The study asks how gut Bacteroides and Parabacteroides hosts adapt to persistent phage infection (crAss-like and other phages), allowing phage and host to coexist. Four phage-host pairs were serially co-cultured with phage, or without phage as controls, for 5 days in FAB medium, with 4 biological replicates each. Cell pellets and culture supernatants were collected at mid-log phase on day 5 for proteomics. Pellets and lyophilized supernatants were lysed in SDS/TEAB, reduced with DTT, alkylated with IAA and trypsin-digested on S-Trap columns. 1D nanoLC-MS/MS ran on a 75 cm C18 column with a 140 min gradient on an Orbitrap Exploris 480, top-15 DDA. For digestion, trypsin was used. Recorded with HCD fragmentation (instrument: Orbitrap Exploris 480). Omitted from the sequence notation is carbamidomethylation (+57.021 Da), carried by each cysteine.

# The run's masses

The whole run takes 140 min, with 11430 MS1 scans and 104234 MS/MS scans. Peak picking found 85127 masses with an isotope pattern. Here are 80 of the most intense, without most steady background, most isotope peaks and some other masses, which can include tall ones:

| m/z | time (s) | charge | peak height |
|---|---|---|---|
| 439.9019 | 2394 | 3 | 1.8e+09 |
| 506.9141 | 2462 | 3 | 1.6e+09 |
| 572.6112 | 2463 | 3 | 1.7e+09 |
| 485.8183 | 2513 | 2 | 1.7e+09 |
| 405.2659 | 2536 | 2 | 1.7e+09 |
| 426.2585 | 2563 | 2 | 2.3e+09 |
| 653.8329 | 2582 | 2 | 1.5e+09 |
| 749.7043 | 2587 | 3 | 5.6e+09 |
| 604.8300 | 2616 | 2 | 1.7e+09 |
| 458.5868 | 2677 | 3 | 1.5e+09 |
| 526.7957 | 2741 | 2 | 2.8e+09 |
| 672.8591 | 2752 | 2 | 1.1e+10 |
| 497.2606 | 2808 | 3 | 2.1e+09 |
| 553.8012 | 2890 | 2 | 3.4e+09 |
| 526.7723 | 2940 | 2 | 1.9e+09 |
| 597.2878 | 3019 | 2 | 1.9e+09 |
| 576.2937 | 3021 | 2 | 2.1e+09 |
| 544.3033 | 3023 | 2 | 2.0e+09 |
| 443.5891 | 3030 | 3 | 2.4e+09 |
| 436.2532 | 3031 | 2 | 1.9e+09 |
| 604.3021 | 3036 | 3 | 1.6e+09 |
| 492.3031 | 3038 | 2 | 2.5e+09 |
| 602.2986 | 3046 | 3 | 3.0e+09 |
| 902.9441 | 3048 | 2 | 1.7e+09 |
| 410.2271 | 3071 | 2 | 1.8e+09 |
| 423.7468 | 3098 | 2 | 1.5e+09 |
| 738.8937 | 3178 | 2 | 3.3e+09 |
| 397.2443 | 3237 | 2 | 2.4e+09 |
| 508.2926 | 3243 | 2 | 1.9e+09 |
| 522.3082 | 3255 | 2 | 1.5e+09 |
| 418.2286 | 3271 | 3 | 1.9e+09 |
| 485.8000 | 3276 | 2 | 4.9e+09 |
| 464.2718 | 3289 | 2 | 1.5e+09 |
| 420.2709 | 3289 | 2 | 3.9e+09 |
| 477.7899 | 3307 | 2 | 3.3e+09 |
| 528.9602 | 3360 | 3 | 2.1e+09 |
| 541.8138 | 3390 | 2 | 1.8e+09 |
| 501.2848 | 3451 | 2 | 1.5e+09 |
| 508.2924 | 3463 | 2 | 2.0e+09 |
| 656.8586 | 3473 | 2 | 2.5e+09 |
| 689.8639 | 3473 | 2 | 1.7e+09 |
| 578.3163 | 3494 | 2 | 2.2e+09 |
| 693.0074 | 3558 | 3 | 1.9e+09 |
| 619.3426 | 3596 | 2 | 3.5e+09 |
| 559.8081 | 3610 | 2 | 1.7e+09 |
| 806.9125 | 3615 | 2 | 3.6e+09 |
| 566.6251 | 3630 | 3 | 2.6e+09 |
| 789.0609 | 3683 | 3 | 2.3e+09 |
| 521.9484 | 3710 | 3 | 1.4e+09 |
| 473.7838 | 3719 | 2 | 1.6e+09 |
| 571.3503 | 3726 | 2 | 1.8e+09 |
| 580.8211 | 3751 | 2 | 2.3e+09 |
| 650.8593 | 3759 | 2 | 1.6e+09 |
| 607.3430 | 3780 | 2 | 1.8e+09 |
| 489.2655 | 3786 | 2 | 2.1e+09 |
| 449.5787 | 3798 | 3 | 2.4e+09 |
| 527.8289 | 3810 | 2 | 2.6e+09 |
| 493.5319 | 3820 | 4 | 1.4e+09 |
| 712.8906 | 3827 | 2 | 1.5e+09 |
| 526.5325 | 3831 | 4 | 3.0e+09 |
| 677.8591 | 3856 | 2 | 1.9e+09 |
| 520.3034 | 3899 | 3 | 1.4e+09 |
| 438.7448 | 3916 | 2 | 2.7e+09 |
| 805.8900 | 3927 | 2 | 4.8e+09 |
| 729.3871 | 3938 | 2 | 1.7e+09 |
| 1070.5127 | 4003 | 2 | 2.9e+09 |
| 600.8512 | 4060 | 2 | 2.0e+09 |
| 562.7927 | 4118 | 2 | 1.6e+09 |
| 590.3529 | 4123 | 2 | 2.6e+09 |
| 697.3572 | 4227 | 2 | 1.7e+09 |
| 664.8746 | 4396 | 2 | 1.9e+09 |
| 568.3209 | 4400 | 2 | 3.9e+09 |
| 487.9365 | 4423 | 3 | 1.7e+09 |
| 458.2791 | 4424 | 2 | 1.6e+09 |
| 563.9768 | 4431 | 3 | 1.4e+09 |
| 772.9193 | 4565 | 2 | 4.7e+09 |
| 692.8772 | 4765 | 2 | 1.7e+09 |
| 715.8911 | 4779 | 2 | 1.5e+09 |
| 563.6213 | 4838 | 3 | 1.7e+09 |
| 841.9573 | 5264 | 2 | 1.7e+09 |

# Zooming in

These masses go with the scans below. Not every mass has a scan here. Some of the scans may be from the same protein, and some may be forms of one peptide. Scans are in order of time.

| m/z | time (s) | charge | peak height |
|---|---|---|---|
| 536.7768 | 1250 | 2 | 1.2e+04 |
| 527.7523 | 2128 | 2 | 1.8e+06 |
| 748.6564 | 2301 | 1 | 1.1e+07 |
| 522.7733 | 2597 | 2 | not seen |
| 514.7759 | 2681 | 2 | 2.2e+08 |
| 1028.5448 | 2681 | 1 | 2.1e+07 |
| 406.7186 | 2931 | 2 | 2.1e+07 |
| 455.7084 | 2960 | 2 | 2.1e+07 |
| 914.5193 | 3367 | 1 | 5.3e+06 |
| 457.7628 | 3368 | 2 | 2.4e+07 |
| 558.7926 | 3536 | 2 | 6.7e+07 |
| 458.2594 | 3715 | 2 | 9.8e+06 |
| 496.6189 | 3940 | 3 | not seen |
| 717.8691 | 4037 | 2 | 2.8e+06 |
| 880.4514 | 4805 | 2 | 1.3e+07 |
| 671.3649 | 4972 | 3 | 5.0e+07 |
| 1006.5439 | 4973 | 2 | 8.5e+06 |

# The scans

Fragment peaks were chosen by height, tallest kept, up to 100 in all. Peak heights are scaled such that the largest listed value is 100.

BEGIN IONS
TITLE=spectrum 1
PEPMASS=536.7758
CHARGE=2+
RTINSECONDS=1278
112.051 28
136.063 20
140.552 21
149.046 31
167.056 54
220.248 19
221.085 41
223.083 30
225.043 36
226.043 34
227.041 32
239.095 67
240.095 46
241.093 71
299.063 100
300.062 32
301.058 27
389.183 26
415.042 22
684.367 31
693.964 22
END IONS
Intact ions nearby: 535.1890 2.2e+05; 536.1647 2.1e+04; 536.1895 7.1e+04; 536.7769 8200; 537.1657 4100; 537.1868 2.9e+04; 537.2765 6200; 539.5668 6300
Possible sequences: no peptide assigned

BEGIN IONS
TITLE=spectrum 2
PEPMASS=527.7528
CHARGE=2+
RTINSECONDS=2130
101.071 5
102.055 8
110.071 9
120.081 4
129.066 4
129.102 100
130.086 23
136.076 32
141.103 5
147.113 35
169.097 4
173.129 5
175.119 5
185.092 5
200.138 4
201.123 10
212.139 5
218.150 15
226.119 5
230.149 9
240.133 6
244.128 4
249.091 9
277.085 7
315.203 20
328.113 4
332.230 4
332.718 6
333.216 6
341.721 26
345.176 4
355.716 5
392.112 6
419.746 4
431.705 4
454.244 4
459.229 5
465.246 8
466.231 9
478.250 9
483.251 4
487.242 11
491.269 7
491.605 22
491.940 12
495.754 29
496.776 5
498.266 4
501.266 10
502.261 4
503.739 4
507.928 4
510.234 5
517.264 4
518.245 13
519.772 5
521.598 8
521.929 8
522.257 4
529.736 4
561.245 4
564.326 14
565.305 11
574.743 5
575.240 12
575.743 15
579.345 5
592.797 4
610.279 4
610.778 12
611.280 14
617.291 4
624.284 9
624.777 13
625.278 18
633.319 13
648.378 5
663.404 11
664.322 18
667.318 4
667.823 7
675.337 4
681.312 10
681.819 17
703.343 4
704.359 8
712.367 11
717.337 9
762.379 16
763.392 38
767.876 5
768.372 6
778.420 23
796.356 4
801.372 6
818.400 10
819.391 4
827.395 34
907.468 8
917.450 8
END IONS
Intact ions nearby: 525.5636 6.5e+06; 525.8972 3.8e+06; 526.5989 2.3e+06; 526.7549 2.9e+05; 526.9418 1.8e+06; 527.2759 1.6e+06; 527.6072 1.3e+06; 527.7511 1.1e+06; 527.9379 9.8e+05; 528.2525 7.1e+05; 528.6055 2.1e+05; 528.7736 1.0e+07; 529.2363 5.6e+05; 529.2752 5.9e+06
Possible sequences: {"M(ox)EDVNFRK": "90%"}
Assignments:
129.102  y1-18
147.113  y1
495.754  precursor-64^2+
778.420  y6
130.086  y1-17
564.326  y4
249.091  a2
907.468  y7
102.055  E immonium
277.085  b2
392.112  b3
120.081  F immonium
328.113  b3-64

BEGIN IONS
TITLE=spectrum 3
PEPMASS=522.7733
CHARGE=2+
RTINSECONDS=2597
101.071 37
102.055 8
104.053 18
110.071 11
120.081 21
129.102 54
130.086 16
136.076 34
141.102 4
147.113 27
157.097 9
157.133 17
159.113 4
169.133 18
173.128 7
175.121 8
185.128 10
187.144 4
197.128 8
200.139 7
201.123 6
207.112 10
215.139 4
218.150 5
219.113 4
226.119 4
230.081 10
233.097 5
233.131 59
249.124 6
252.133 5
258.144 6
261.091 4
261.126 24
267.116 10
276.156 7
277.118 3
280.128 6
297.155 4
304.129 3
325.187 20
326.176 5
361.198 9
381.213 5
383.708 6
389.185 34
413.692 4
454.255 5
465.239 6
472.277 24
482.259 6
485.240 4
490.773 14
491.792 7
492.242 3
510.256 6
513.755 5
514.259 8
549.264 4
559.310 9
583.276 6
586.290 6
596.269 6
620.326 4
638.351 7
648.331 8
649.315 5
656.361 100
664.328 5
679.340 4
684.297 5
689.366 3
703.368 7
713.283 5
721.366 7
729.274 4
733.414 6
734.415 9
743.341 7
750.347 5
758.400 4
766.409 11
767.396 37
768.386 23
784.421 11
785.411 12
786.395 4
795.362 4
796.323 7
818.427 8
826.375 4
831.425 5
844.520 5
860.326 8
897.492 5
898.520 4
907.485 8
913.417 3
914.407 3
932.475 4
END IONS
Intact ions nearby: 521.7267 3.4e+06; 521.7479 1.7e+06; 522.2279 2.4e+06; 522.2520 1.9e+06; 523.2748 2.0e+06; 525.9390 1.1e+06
Possible sequences: {"M(ox)LQPSPVEK": "99%"}
Assignments:
656.361  y6
233.131  a2
129.102  y1-18
767.396  y7-17
101.071  Q immonium
389.185  b3
147.113  y1
261.126  b2
472.277  y4
325.187  b3-64
104.053  M immonium
130.086  y1-17
490.773  precursor-64^2+
766.409  y7-18
784.421  y7
559.310  y5
197.128  b2-64
102.055  E immonium
514.259  precursor-17^2+
638.351  y6-18
276.156  y2
510.256  internal PSPVE
258.144  y2-18
383.708  y7-18^2+
381.213  internal PSPV

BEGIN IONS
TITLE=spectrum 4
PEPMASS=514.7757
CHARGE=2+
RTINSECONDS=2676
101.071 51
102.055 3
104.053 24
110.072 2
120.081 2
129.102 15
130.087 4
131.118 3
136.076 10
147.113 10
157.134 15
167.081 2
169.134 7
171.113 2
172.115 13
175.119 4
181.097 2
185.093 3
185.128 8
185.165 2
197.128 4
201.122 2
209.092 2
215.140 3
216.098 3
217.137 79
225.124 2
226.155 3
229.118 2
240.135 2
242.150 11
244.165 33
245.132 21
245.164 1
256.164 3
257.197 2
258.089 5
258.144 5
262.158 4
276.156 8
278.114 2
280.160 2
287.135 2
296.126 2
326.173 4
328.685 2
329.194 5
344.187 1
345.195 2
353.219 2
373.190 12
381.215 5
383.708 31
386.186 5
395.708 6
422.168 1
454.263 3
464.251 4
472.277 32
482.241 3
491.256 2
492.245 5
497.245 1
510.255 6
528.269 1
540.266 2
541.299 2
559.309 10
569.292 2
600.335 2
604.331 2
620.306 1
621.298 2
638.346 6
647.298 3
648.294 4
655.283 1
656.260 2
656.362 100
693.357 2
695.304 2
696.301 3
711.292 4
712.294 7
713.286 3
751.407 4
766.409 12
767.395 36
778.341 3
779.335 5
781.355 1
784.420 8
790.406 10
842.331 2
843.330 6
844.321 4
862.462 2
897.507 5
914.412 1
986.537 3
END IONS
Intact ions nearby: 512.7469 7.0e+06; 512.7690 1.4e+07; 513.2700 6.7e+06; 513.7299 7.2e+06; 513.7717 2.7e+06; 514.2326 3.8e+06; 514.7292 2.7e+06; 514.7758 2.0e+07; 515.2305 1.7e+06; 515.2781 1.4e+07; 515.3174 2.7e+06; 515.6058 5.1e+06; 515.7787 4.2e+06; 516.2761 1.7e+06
Compared with scan 3, the neutral mass is about 16.00 Da lighter. Recurring here: scan 3's y1, y2, y4, y5, y6 and y7. Shifted by that mass: that scan's b2 to 245.132, b3 to 373.190.
Possible sequences: {"MLQPSPVEK": "99%"}
Assignments:
656.362  y6
217.137  a2
101.071  Q immonium
767.395  y7-17
472.277  y4
383.708  y7-18^2+
104.053  M immonium
245.132  b2
129.102  y1-18
373.190  b3
766.409  y7-18
242.150  internal LQ
559.309  y5
147.113  y1
784.420  y7
276.156  y2
169.134  internal PV-28
510.255  internal PSPVE
638.346  y6-18
381.215  internal PSPV
897.507  y8
258.144  y2-18
326.173  internal PVE
130.087  y1-17
197.128  internal PV
185.093  internal PS
102.055  E immonium
454.263  y4-18
229.118  internal VE
280.160  y5^2+
328.685  y6^2+
345.195  a3
201.122  internal VE-28
541.299  y5-18
167.081  internal PS-18

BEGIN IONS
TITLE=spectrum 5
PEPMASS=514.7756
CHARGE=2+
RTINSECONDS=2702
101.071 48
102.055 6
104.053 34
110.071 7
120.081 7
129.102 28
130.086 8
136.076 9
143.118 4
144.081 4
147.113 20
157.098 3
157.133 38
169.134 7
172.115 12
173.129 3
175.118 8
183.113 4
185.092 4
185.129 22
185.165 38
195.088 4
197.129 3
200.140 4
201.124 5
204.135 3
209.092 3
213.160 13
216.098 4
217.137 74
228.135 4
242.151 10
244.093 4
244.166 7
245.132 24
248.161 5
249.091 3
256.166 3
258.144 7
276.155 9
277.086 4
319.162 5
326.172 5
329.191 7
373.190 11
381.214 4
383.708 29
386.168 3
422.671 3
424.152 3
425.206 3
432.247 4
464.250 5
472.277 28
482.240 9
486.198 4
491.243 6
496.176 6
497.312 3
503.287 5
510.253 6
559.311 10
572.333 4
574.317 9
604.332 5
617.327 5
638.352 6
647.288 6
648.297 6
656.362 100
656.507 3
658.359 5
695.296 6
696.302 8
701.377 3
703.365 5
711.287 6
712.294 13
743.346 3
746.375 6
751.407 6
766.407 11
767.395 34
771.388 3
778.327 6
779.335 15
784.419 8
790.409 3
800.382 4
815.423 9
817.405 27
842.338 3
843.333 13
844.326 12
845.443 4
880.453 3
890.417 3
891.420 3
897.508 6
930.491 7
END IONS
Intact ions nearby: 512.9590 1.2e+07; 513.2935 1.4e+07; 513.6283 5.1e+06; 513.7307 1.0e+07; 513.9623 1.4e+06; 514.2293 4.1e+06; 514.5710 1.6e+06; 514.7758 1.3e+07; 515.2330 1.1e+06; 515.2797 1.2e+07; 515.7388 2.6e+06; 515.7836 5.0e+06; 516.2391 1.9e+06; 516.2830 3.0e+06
Same precursor as scan 4 and at about the same time. Recurring here: scan 4's b3, y1, y2, y4, y5, y6, y7 and y8.
Possible sequences: {"MLQPSPVEK": "99%"}
Assignments:
656.362  y6
217.137  a2
101.071  Q immonium
767.395  y7-17
104.053  M immonium
383.708  y7-18^2+
472.277  y4
129.102  y1-18
245.132  b2
147.113  y1
373.190  b3
766.407  y7-18
242.151  internal LQ
559.311  y5
276.155  y2
784.419  y7
130.086  y1-17
258.144  y2-18
169.134  internal PV-28
897.508  y8
102.055  E immonium
638.352  y6-18
510.253  internal PSPVE
326.172  internal PVE
381.214  internal PSPV
185.092  internal PS
197.129  internal PV
157.098  internal PS-28

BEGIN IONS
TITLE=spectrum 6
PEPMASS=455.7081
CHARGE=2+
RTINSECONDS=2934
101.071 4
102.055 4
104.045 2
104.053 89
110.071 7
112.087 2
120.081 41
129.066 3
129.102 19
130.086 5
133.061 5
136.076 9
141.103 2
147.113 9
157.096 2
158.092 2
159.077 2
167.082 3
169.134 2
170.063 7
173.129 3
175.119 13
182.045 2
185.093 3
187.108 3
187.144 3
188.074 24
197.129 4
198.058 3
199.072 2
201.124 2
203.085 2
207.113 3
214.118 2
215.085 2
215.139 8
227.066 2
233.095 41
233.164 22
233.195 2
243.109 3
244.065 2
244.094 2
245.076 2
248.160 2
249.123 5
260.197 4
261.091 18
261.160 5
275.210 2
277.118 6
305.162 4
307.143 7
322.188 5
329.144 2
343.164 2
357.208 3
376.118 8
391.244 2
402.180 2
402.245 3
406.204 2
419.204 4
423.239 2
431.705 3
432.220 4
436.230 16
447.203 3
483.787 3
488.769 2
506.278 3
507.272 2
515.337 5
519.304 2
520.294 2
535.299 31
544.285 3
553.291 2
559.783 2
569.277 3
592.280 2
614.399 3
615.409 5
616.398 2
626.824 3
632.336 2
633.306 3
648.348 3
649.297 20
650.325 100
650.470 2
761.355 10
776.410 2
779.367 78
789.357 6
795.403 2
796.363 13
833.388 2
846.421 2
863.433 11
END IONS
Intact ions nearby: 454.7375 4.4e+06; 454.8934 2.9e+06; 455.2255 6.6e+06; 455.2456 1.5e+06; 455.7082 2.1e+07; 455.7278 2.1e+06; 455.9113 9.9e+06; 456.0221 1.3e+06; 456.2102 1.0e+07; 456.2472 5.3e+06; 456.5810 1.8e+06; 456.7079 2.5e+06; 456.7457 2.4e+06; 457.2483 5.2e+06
Possible sequences: {"MEDVNFR": "99%"}
Assignments:
650.325  y5
104.053  M immonium
779.367  y6
233.095  a2
120.081  F immonium
535.299  y4
261.091  b2
436.230  y3
175.119  y1
761.355  y6-18
376.118  b3
322.188  y2
102.055  E immonium
305.162  y2-17
419.204  y3-17
633.306  y5-17
329.144  internal DVN
245.076  internal ED
158.092  y1-17
214.118  internal VN
112.087  R-17 immonium
227.066  internal ED-18

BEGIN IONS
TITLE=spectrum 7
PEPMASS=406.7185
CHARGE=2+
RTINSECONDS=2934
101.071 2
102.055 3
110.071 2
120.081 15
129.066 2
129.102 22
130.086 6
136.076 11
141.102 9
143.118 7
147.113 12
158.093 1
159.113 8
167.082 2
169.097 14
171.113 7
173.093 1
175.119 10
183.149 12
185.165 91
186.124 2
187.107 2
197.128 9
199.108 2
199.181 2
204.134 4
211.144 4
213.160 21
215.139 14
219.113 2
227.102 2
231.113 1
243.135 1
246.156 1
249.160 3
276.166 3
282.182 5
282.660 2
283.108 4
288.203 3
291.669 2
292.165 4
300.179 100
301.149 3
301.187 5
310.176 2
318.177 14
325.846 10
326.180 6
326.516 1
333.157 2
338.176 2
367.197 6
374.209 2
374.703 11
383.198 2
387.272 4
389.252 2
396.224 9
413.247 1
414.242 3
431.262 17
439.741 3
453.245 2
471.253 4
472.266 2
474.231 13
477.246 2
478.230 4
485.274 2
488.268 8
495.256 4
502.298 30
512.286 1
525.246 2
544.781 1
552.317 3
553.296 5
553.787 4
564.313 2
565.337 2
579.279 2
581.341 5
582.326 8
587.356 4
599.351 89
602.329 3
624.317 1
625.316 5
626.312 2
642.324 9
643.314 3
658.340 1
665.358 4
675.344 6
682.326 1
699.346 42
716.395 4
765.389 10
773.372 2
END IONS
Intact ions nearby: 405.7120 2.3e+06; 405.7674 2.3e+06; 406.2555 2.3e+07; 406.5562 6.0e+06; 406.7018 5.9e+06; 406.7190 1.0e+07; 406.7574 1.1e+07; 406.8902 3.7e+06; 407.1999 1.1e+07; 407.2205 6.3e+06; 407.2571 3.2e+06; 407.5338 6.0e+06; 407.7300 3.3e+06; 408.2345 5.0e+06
Possible sequences: {"LGFQGYK": "99%"}
Assignments:
699.346  y6
129.102  y1-18
120.081  F immonium
318.177  b3
147.113  y1
136.076  Y immonium
642.324  y5
143.118  a2
171.113  b2
367.197  y3
130.086  y1-17
292.165  y2-18
495.256  y4
478.230  y4-17
101.071  Q immonium
310.176  y2
477.246  y4-18
682.326  y6-17

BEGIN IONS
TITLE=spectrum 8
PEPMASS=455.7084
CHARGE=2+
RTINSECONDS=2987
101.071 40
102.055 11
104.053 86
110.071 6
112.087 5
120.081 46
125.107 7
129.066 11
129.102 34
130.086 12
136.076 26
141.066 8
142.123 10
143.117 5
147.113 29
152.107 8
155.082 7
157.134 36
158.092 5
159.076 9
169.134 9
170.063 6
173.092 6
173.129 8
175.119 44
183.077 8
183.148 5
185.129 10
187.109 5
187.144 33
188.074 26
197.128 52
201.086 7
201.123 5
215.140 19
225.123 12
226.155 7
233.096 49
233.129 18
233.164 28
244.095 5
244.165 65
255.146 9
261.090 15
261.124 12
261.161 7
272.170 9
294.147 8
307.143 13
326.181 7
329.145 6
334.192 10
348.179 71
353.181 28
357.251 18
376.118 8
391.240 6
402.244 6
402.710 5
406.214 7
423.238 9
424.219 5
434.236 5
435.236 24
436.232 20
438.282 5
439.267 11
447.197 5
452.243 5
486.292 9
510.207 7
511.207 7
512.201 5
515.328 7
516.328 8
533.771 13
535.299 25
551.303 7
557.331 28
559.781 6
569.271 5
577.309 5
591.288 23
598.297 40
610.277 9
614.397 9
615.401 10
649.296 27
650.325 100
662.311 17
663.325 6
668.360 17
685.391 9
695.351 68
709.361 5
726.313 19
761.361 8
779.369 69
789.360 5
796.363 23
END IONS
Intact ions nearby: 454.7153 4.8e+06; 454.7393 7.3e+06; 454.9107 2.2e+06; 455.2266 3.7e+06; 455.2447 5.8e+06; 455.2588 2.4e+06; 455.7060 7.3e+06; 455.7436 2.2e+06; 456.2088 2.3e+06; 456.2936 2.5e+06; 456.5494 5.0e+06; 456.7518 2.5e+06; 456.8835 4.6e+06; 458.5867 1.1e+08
Same precursor as scan 6. Recurring here: that scan's b2, b3, y1, y3, y4, y5 and y6.
Possible sequences: {"MEDVNFR": "98%"}
Assignments:
650.325  y5
104.053  M immonium
779.369  y6
233.096  a2
120.081  F immonium
175.119  y1
535.299  y4
436.232  y3
261.090  b2
102.055  E immonium
761.361  y6-18
376.118  b3
329.145  internal DVN
158.092  y1-17
447.197  precursor-17^2+
112.087  R-17 immonium

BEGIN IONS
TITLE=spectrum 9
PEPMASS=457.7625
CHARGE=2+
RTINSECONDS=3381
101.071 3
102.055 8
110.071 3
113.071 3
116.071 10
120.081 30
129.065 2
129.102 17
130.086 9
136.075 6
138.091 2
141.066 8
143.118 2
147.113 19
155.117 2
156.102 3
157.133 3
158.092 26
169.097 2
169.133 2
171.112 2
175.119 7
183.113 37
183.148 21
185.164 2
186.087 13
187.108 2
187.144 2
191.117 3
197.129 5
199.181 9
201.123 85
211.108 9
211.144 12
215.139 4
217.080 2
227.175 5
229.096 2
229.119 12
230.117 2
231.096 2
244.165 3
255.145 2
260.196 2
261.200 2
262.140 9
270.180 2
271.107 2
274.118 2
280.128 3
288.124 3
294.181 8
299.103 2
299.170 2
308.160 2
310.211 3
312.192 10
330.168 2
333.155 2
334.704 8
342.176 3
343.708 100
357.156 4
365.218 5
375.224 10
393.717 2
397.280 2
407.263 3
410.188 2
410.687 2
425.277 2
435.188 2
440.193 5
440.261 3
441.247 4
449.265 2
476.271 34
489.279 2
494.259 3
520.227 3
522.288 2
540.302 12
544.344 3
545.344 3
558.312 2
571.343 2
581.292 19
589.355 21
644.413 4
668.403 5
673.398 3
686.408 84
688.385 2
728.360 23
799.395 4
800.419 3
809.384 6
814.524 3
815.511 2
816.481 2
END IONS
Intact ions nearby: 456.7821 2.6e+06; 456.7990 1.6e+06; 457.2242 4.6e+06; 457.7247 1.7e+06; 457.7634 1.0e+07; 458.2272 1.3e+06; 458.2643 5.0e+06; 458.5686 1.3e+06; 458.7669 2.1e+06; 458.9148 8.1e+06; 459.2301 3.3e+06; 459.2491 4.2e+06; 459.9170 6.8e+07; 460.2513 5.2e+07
Possible sequences: {"EVPLTLDK": "99%"}
Assignments:
343.708  y6^2+
201.123  a2
686.408  y6
476.271  y4
589.355  y5
183.148  internal PL-28
147.113  y1
129.102  y1-18
540.302  b5
211.144  internal PL
229.119  b2
312.192  internal PLT
375.224  y3
130.086  y1-17
262.140  y2
211.108  b2-18
102.055  a1
334.704  y6-18^2+
197.129  internal VP
668.403  y6-18
215.139  internal LT
310.211  internal VPL
169.133  internal VP-28
425.277  internal PLTL
308.160  b3-18
522.288  b5-18
187.144  internal LT-28
571.343  y5-18
330.168  internal TLD
Apparently also in the isolation window: NAFSEAFK (2+, m/z 457.22): b2 186.087, y2 294.181, b3 333.155, y3 365.218, y4 494.259, y5 581.292, y6 728.360, y7 799.395

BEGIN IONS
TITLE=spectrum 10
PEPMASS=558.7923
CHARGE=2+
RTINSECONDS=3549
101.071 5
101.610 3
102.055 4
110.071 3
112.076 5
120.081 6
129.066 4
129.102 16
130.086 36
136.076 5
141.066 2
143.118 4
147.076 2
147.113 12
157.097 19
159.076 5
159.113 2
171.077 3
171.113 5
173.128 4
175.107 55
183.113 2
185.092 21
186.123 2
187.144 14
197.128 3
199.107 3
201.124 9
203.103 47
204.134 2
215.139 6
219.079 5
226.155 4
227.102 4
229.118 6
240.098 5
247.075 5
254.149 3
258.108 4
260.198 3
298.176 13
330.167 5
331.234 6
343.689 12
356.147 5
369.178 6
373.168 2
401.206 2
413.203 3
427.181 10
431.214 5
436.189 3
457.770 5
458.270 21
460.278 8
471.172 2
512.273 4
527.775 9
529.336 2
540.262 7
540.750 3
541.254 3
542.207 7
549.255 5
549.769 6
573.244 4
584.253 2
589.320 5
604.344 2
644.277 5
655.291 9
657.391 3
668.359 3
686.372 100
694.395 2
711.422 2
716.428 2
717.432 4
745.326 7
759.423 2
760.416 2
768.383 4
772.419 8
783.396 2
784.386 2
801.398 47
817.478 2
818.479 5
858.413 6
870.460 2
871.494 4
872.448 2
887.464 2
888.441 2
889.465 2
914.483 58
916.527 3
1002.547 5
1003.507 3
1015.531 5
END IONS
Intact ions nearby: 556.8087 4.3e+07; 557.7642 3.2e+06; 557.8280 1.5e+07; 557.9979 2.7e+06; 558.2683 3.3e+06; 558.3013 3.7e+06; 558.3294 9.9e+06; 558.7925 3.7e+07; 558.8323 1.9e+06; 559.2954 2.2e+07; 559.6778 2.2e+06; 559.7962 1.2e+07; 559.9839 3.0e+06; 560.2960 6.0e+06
Possible sequences: {"TTLDPEEALK": "99%"}
Assignments:
686.372  y6
914.483  y8
175.107  a2
801.398  y7
203.103  b2
130.086  y1-17
185.092  b2-18
129.102  y1-18
187.144  internal TL-28
298.176  b3-18
147.113  y1
343.689  y6^2+
427.181  internal PEEA
201.124  internal LD-28
460.278  y4
540.262  internal PEEAL
331.234  y3
229.118  internal LD
215.139  internal TL
431.214  b4
330.167  internal TLD
356.147  internal PEE
1015.531  y9
589.320  y5
227.102  internal PE
102.055  E immonium
199.107  internal PE-28
260.198  y2
197.128  internal TL-18
413.203  b4-18
668.359  y6-18
471.172  internal DPEE
783.396  y7-18
401.206  y7^2+

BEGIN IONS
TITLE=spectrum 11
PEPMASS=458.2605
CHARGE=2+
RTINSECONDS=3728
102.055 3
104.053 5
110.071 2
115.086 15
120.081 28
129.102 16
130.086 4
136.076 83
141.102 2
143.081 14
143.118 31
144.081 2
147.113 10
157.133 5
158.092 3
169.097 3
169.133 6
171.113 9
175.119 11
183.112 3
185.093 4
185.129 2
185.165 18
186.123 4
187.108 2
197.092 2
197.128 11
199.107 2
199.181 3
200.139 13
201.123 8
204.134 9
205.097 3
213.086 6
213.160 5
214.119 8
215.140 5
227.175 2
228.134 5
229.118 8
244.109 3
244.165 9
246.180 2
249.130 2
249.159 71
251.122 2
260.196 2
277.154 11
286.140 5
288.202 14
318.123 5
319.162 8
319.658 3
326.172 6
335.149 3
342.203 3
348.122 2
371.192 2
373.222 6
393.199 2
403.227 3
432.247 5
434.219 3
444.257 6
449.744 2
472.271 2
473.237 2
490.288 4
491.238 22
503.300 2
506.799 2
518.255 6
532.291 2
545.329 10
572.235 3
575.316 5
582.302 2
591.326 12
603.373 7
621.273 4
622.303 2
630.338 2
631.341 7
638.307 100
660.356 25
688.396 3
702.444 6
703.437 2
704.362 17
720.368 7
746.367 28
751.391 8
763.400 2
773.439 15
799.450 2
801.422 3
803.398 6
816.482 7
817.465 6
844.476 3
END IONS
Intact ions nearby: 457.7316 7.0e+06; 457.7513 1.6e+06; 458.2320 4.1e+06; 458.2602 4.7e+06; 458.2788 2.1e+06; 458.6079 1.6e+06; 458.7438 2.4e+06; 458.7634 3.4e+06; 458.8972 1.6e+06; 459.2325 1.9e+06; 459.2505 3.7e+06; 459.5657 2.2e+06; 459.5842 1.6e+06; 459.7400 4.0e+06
Possible sequences: {"AAIDLIDGK": "90%"}
Assignments:
660.356  y6
129.102  y1-18
773.439  y7
115.086  a2
143.081  b2
147.113  y1
545.329  y5
204.134  y2
751.391  b8-18
319.162  y3
432.247  y4
130.086  y1-17
186.123  y2-18
844.476  y8
449.744  precursor-17^2+
187.108  y2-17
371.192  b4
Apparently also in the isolation window: GIDIDDIR (2+, m/z 458.74): b2 171.113, y1 175.119, b3 286.140, y2 288.202, y3 403.227, y4 518.255, y5 631.341, y6 746.367

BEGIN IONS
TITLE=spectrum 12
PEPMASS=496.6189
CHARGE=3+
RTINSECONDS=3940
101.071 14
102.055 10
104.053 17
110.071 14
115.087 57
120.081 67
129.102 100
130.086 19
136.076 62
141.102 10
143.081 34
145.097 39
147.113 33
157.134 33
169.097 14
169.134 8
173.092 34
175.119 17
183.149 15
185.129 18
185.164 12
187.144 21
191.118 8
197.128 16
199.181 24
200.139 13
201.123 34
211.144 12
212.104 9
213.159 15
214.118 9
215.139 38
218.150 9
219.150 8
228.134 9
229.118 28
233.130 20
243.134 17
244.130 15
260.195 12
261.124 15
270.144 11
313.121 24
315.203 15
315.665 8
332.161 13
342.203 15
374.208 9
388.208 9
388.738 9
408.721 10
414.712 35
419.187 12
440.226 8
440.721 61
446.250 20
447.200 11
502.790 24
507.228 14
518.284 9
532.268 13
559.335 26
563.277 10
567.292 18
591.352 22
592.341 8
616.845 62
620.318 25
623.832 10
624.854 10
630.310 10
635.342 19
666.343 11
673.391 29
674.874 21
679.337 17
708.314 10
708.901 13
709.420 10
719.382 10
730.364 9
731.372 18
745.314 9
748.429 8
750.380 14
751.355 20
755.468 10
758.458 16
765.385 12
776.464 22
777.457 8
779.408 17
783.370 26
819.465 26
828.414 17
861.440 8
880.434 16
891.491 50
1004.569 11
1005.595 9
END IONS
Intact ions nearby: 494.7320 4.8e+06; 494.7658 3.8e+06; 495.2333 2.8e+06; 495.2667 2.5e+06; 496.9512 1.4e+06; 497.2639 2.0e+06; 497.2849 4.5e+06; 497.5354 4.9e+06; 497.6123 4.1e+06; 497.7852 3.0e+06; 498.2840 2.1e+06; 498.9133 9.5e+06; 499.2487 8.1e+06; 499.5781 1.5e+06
Compared with scan 11, the neutral mass is about 572.33 Da heavier. Recurring here: scan 11's b2. Shifted by that mass: that scan's y2 to 776.464 (y7 here), y3 to 891.491 (y8 here), y4 to 1004.569 (y9 here).
Possible sequences: {"AAIDLIDGKTTLTR": "99%"}
Assignments:
616.845  y11^2+
115.087  a2
891.491  y8
143.081  b2
673.391  y12^2+
559.335  y10^2+
502.790  y9^2+
776.464  y7
591.352  y5
446.250  y8^2+
175.119  y1
758.458  y7-18
342.203  internal IDL
708.901  y13^2+
1004.569  y9
388.738  y7^2+

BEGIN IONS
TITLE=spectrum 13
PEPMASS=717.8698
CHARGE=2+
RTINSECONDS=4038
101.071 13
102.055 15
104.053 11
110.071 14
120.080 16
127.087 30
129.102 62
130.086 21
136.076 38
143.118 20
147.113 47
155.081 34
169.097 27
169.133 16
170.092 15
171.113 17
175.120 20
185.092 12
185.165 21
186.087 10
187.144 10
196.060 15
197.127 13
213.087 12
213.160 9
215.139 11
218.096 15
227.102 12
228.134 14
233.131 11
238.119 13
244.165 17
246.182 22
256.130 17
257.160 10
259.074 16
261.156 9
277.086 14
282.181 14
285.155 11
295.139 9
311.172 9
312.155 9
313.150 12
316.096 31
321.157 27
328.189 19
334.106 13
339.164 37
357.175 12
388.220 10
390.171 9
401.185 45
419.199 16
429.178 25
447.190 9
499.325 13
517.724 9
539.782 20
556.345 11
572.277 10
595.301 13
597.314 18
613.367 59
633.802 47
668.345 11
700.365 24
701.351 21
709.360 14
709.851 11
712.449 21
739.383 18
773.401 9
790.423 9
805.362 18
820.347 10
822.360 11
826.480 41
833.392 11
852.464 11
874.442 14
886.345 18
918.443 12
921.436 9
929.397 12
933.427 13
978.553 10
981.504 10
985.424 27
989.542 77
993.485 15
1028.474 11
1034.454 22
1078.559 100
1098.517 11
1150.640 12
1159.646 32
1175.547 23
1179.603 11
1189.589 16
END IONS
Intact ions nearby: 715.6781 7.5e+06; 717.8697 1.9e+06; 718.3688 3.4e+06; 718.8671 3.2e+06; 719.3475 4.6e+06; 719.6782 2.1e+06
Possible sequences: {"GPTTPEIAYQMVK": "99%"}
Assignments:
1078.559  y9
129.102  y1-18
147.113  y1
136.076  Y immonium
339.164  b4-18
155.081  b2
127.087  a2
246.182  y2
130.086  y1-17
539.782  y9^2+
739.383  y6
256.130  b3
102.055  E immonium
228.134  a3
709.360  precursor-17^2+
101.071  Q immonium
238.119  b3-18
357.175  b4
852.464  y7
1179.603  y10
668.345  y5
104.053  M immonium
981.504  y8

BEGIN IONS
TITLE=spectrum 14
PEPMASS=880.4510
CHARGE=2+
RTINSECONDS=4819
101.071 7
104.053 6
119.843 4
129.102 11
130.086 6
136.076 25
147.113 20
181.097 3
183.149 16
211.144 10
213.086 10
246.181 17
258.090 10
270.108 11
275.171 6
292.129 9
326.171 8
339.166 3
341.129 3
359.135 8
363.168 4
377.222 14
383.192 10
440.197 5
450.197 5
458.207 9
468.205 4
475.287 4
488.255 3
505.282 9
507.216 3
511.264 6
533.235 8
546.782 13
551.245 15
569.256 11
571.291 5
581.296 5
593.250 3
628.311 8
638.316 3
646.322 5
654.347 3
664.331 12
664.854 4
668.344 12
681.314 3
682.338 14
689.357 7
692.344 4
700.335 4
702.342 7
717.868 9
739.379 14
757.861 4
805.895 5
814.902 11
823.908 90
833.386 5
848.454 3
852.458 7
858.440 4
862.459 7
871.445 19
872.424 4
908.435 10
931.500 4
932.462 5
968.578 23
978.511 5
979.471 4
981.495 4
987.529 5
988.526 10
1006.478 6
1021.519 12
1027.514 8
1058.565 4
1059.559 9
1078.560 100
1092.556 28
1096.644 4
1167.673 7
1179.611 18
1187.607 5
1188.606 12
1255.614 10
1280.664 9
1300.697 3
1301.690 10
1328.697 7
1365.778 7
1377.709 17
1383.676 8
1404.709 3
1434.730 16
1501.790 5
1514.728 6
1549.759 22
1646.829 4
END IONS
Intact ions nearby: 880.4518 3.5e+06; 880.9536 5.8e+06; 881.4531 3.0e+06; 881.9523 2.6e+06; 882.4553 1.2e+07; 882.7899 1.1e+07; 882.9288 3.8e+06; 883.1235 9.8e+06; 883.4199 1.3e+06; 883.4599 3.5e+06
Compared with scan 13, this peptide measures about 325.16 Da heavier. Recurring here: that scan's y1, y2, y5, y6, y7, y9 and y10. Moved by the same mass: that scan's b3 to 581.296 (b6 here), b4 to 682.338 (b7 here).
Possible sequences: {"IPDGPTTPEIAYQMVK": "99%"}
Assignments:
1078.560  y9
823.908  y15^2+
1092.556  b11
136.076  Y immonium
1549.759  y14
147.113  y1
871.445  precursor-18^2+
1179.611  y10
246.181  y2
1377.709  y12
1434.730  y13
183.149  a2
739.379  y6
682.338  b7
377.222  y3
664.331  b7-18
1021.519  b10
668.344  y5
270.108  internal PDG
569.256  internal PDGPTT
814.902  y15-18^2+
129.102  y1-18
908.435  b9
383.192  b4
1255.614  b12
213.086  internal PD
211.144  b2
292.129  internal YQ
717.868  y13^2+
505.282  y4
1280.664  y11
326.171  b3
1383.676  b13
852.458  y7
101.071  Q immonium
689.357  y12^2+
702.342  internal PEIAYQ
130.086  y1-17
1514.728  b14
104.053  M immonium
581.296  b6
468.205  internal PDGPT
363.168  internal AYQ
654.347  a7
488.255  y4-17

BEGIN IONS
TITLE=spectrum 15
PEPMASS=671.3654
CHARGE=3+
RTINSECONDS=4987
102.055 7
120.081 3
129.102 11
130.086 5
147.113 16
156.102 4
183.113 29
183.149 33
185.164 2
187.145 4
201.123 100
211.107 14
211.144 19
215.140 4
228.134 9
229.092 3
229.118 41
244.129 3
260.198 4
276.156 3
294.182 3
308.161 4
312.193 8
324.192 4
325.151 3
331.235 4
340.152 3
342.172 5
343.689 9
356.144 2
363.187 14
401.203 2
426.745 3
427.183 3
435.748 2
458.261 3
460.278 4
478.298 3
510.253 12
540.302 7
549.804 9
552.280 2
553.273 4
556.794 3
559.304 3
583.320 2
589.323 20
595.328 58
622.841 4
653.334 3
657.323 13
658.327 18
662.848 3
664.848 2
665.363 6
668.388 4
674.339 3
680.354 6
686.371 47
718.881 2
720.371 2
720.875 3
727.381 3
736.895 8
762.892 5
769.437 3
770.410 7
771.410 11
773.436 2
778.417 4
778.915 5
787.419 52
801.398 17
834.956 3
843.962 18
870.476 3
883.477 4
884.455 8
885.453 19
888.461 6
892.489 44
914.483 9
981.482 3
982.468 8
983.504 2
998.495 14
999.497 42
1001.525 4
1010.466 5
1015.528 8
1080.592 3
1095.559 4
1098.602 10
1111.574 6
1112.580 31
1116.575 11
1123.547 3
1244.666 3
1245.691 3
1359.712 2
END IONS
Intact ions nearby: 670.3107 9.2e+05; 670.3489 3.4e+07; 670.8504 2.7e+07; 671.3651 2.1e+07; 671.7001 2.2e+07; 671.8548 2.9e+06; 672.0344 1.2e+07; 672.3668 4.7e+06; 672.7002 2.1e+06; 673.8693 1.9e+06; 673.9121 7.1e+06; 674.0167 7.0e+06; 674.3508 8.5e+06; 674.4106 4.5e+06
Relative to scan 10, this peptide measures about 895.50 Da heavier. The peaks in common include scan 10's y4, y5, y6, y6^2+, y7, y7^2+, y8 and y9. Shifted by that mass: that scan's b2 to 1098.602 (b10 here).
Possible sequences: {"EVPLTLDKTTLDPEEALK": "99%"}
Assignments:
201.123  a2
595.328  y16^3+
787.419  y14^2+
686.371  y6
892.489  y16^2+
229.118  b2
183.149  internal PL-28
589.323  y5
211.144  internal PL
843.962  y15^2+
801.398  y7
147.113  y1
211.107  b2-18
998.495  y9-17
129.102  y1-18
1116.575  y10
1098.602  b10
549.804  b10^2+
343.689  y6^2+
914.483  y8
1015.528  y9
736.895  y13^2+
312.193  internal PLT
102.055  a1
540.302  b5
680.354  y12^2+
665.363  precursor-18^3+
130.086  y1-17
778.915  y14-18^2+ iso1
260.198  y2
778.417  y14-18^2+
308.161  b3-18
187.145  internal LT-28
331.235  y3
460.278  y4
622.841  y11^2+
883.477  y16-18^2+
215.140  internal LT
244.129  internal DK
427.183  internal PEEA
834.956  y15-18^2+
294.182  internal PLT-18
1080.592  b10-18
1244.666  y11
458.261  internal TLDK
1359.712  y12
356.144  internal PEE
401.203  y7^2+
Apparently also in the isolation window: EVINNLFFSEK (2+, m/z 670.35): y2 276.156, y3 363.187, y4 510.253, y5 657.323, y6 770.410, y7 884.455, y9 1111.574

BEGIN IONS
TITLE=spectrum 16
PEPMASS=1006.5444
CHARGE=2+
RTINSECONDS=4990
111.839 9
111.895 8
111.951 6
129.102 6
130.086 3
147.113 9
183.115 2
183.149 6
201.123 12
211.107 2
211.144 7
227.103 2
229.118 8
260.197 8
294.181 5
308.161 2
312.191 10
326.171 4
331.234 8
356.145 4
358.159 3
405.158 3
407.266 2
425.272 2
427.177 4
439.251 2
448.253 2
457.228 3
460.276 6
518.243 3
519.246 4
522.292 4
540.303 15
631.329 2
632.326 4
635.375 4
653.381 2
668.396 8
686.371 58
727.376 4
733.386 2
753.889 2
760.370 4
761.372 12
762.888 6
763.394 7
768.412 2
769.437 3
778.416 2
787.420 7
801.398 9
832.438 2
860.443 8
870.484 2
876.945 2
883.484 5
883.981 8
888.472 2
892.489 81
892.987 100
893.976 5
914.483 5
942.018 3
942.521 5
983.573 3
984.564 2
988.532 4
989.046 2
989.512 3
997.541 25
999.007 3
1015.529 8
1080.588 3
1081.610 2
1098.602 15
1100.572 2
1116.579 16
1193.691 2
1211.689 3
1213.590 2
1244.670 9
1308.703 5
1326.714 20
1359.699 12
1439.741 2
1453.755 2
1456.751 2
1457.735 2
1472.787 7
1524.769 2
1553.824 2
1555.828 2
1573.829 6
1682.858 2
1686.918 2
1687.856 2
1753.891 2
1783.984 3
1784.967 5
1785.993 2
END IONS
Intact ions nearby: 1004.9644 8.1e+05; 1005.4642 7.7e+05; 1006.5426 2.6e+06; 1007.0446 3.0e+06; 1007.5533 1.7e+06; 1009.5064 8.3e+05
The same neutral mass as scan 15, at another charge and at about the same time. Shared peaks include that scan's y7, y8, y9, y10, y11, y12, y14^2+ and y16^2+.
Possible sequences: {"EVPLTLDKTTLDPEEALK": "99%"}
Assignments:
892.987  y16^2+ iso1
892.489  y16^2+
686.371  y6
1326.714  b12
1116.579  y10
1098.602  b10
540.303  b5
1359.699  y12
201.123  a2
312.191  internal PLT
147.113  y1
1244.670  y11
801.398  y7
1015.529  y9
883.981  y16-17^2+
229.118  b2
260.197  y2
331.234  y3
668.396  internal PLTLDK
787.420  y14^2+
1472.787  y13
211.144  internal PL
1573.829  y14
129.102  y1-18
183.149  internal PL-28
460.276  y4
1308.703  b12-18
294.181  internal PLT-18
914.483  y8
883.484  y16-18^2+
942.521  y17^2+ iso1
326.171  b3
356.145  internal PEE
522.292  b5-18
635.375  b6-18
1080.588  b10-18
942.018  y17^2+
1211.689  b11
130.086  y1-17
308.161  b3-18
1555.828  y14-18
211.107  b2-18
227.103  internal PE
425.272  internal PLTL
768.412  b7
653.381  b6
1686.918  y15
876.945  b16^2+
778.416  y14-18^2+
439.251  b4

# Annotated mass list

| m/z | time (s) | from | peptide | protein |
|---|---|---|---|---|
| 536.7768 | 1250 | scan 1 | unlabelled | - |
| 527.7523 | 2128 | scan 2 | M(ox)EDVNFRK | gadB |
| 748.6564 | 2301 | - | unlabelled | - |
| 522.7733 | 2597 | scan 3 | M(ox)LQPSPVEK | gadB |
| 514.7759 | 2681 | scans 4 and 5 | MLQPSPVEK | gadB |
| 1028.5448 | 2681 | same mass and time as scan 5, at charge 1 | MLQPSPVEK | gadB |
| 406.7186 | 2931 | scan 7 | LGFQGYK | gadB |
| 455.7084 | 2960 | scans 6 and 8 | MEDVNFR | gadB |
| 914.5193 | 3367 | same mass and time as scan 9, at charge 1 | EVPLTLDK | gadB |
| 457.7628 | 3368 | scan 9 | EVPLTLDK | gadB |
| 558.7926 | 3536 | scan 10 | TTLDPEEALK | gadB |
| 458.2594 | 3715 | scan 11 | AAIDLIDGK | Putative CtpA-like serine protease (A0A6N2RPI5) |
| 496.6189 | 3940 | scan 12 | AAIDLIDGKTTLTR | Putative CtpA-like serine protease (A0A6N2RPI5) |
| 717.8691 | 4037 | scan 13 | GPTTPEIAYQMVK | gadB |
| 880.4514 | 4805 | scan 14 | IPDGPTTPEIAYQMVK | gadB |
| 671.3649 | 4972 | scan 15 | EVPLTLDKTTLDPEEALK | gadB |
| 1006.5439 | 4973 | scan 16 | EVPLTLDKTTLDPEEALK | gadB |

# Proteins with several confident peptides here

- Scans 2, 3, 4, 5, 6, 7, 8, 9, 10, 13, 14, 15 and 16: 9 peptides of Glutamate decarboxylase (gadB, A0A6N2W337, Bacteroides intestinalis). These scans cover residues 1-8, 21-45, 177-194 and 332-338 of its 481 residues.
- Scans 11 and 12: 2 peptides of Putative CtpA-like serine protease (BILFYP9_00692, A0A6N2RPI5, Bacteroides intestinalis). These scans cover residues 429-442 of its 472 residues.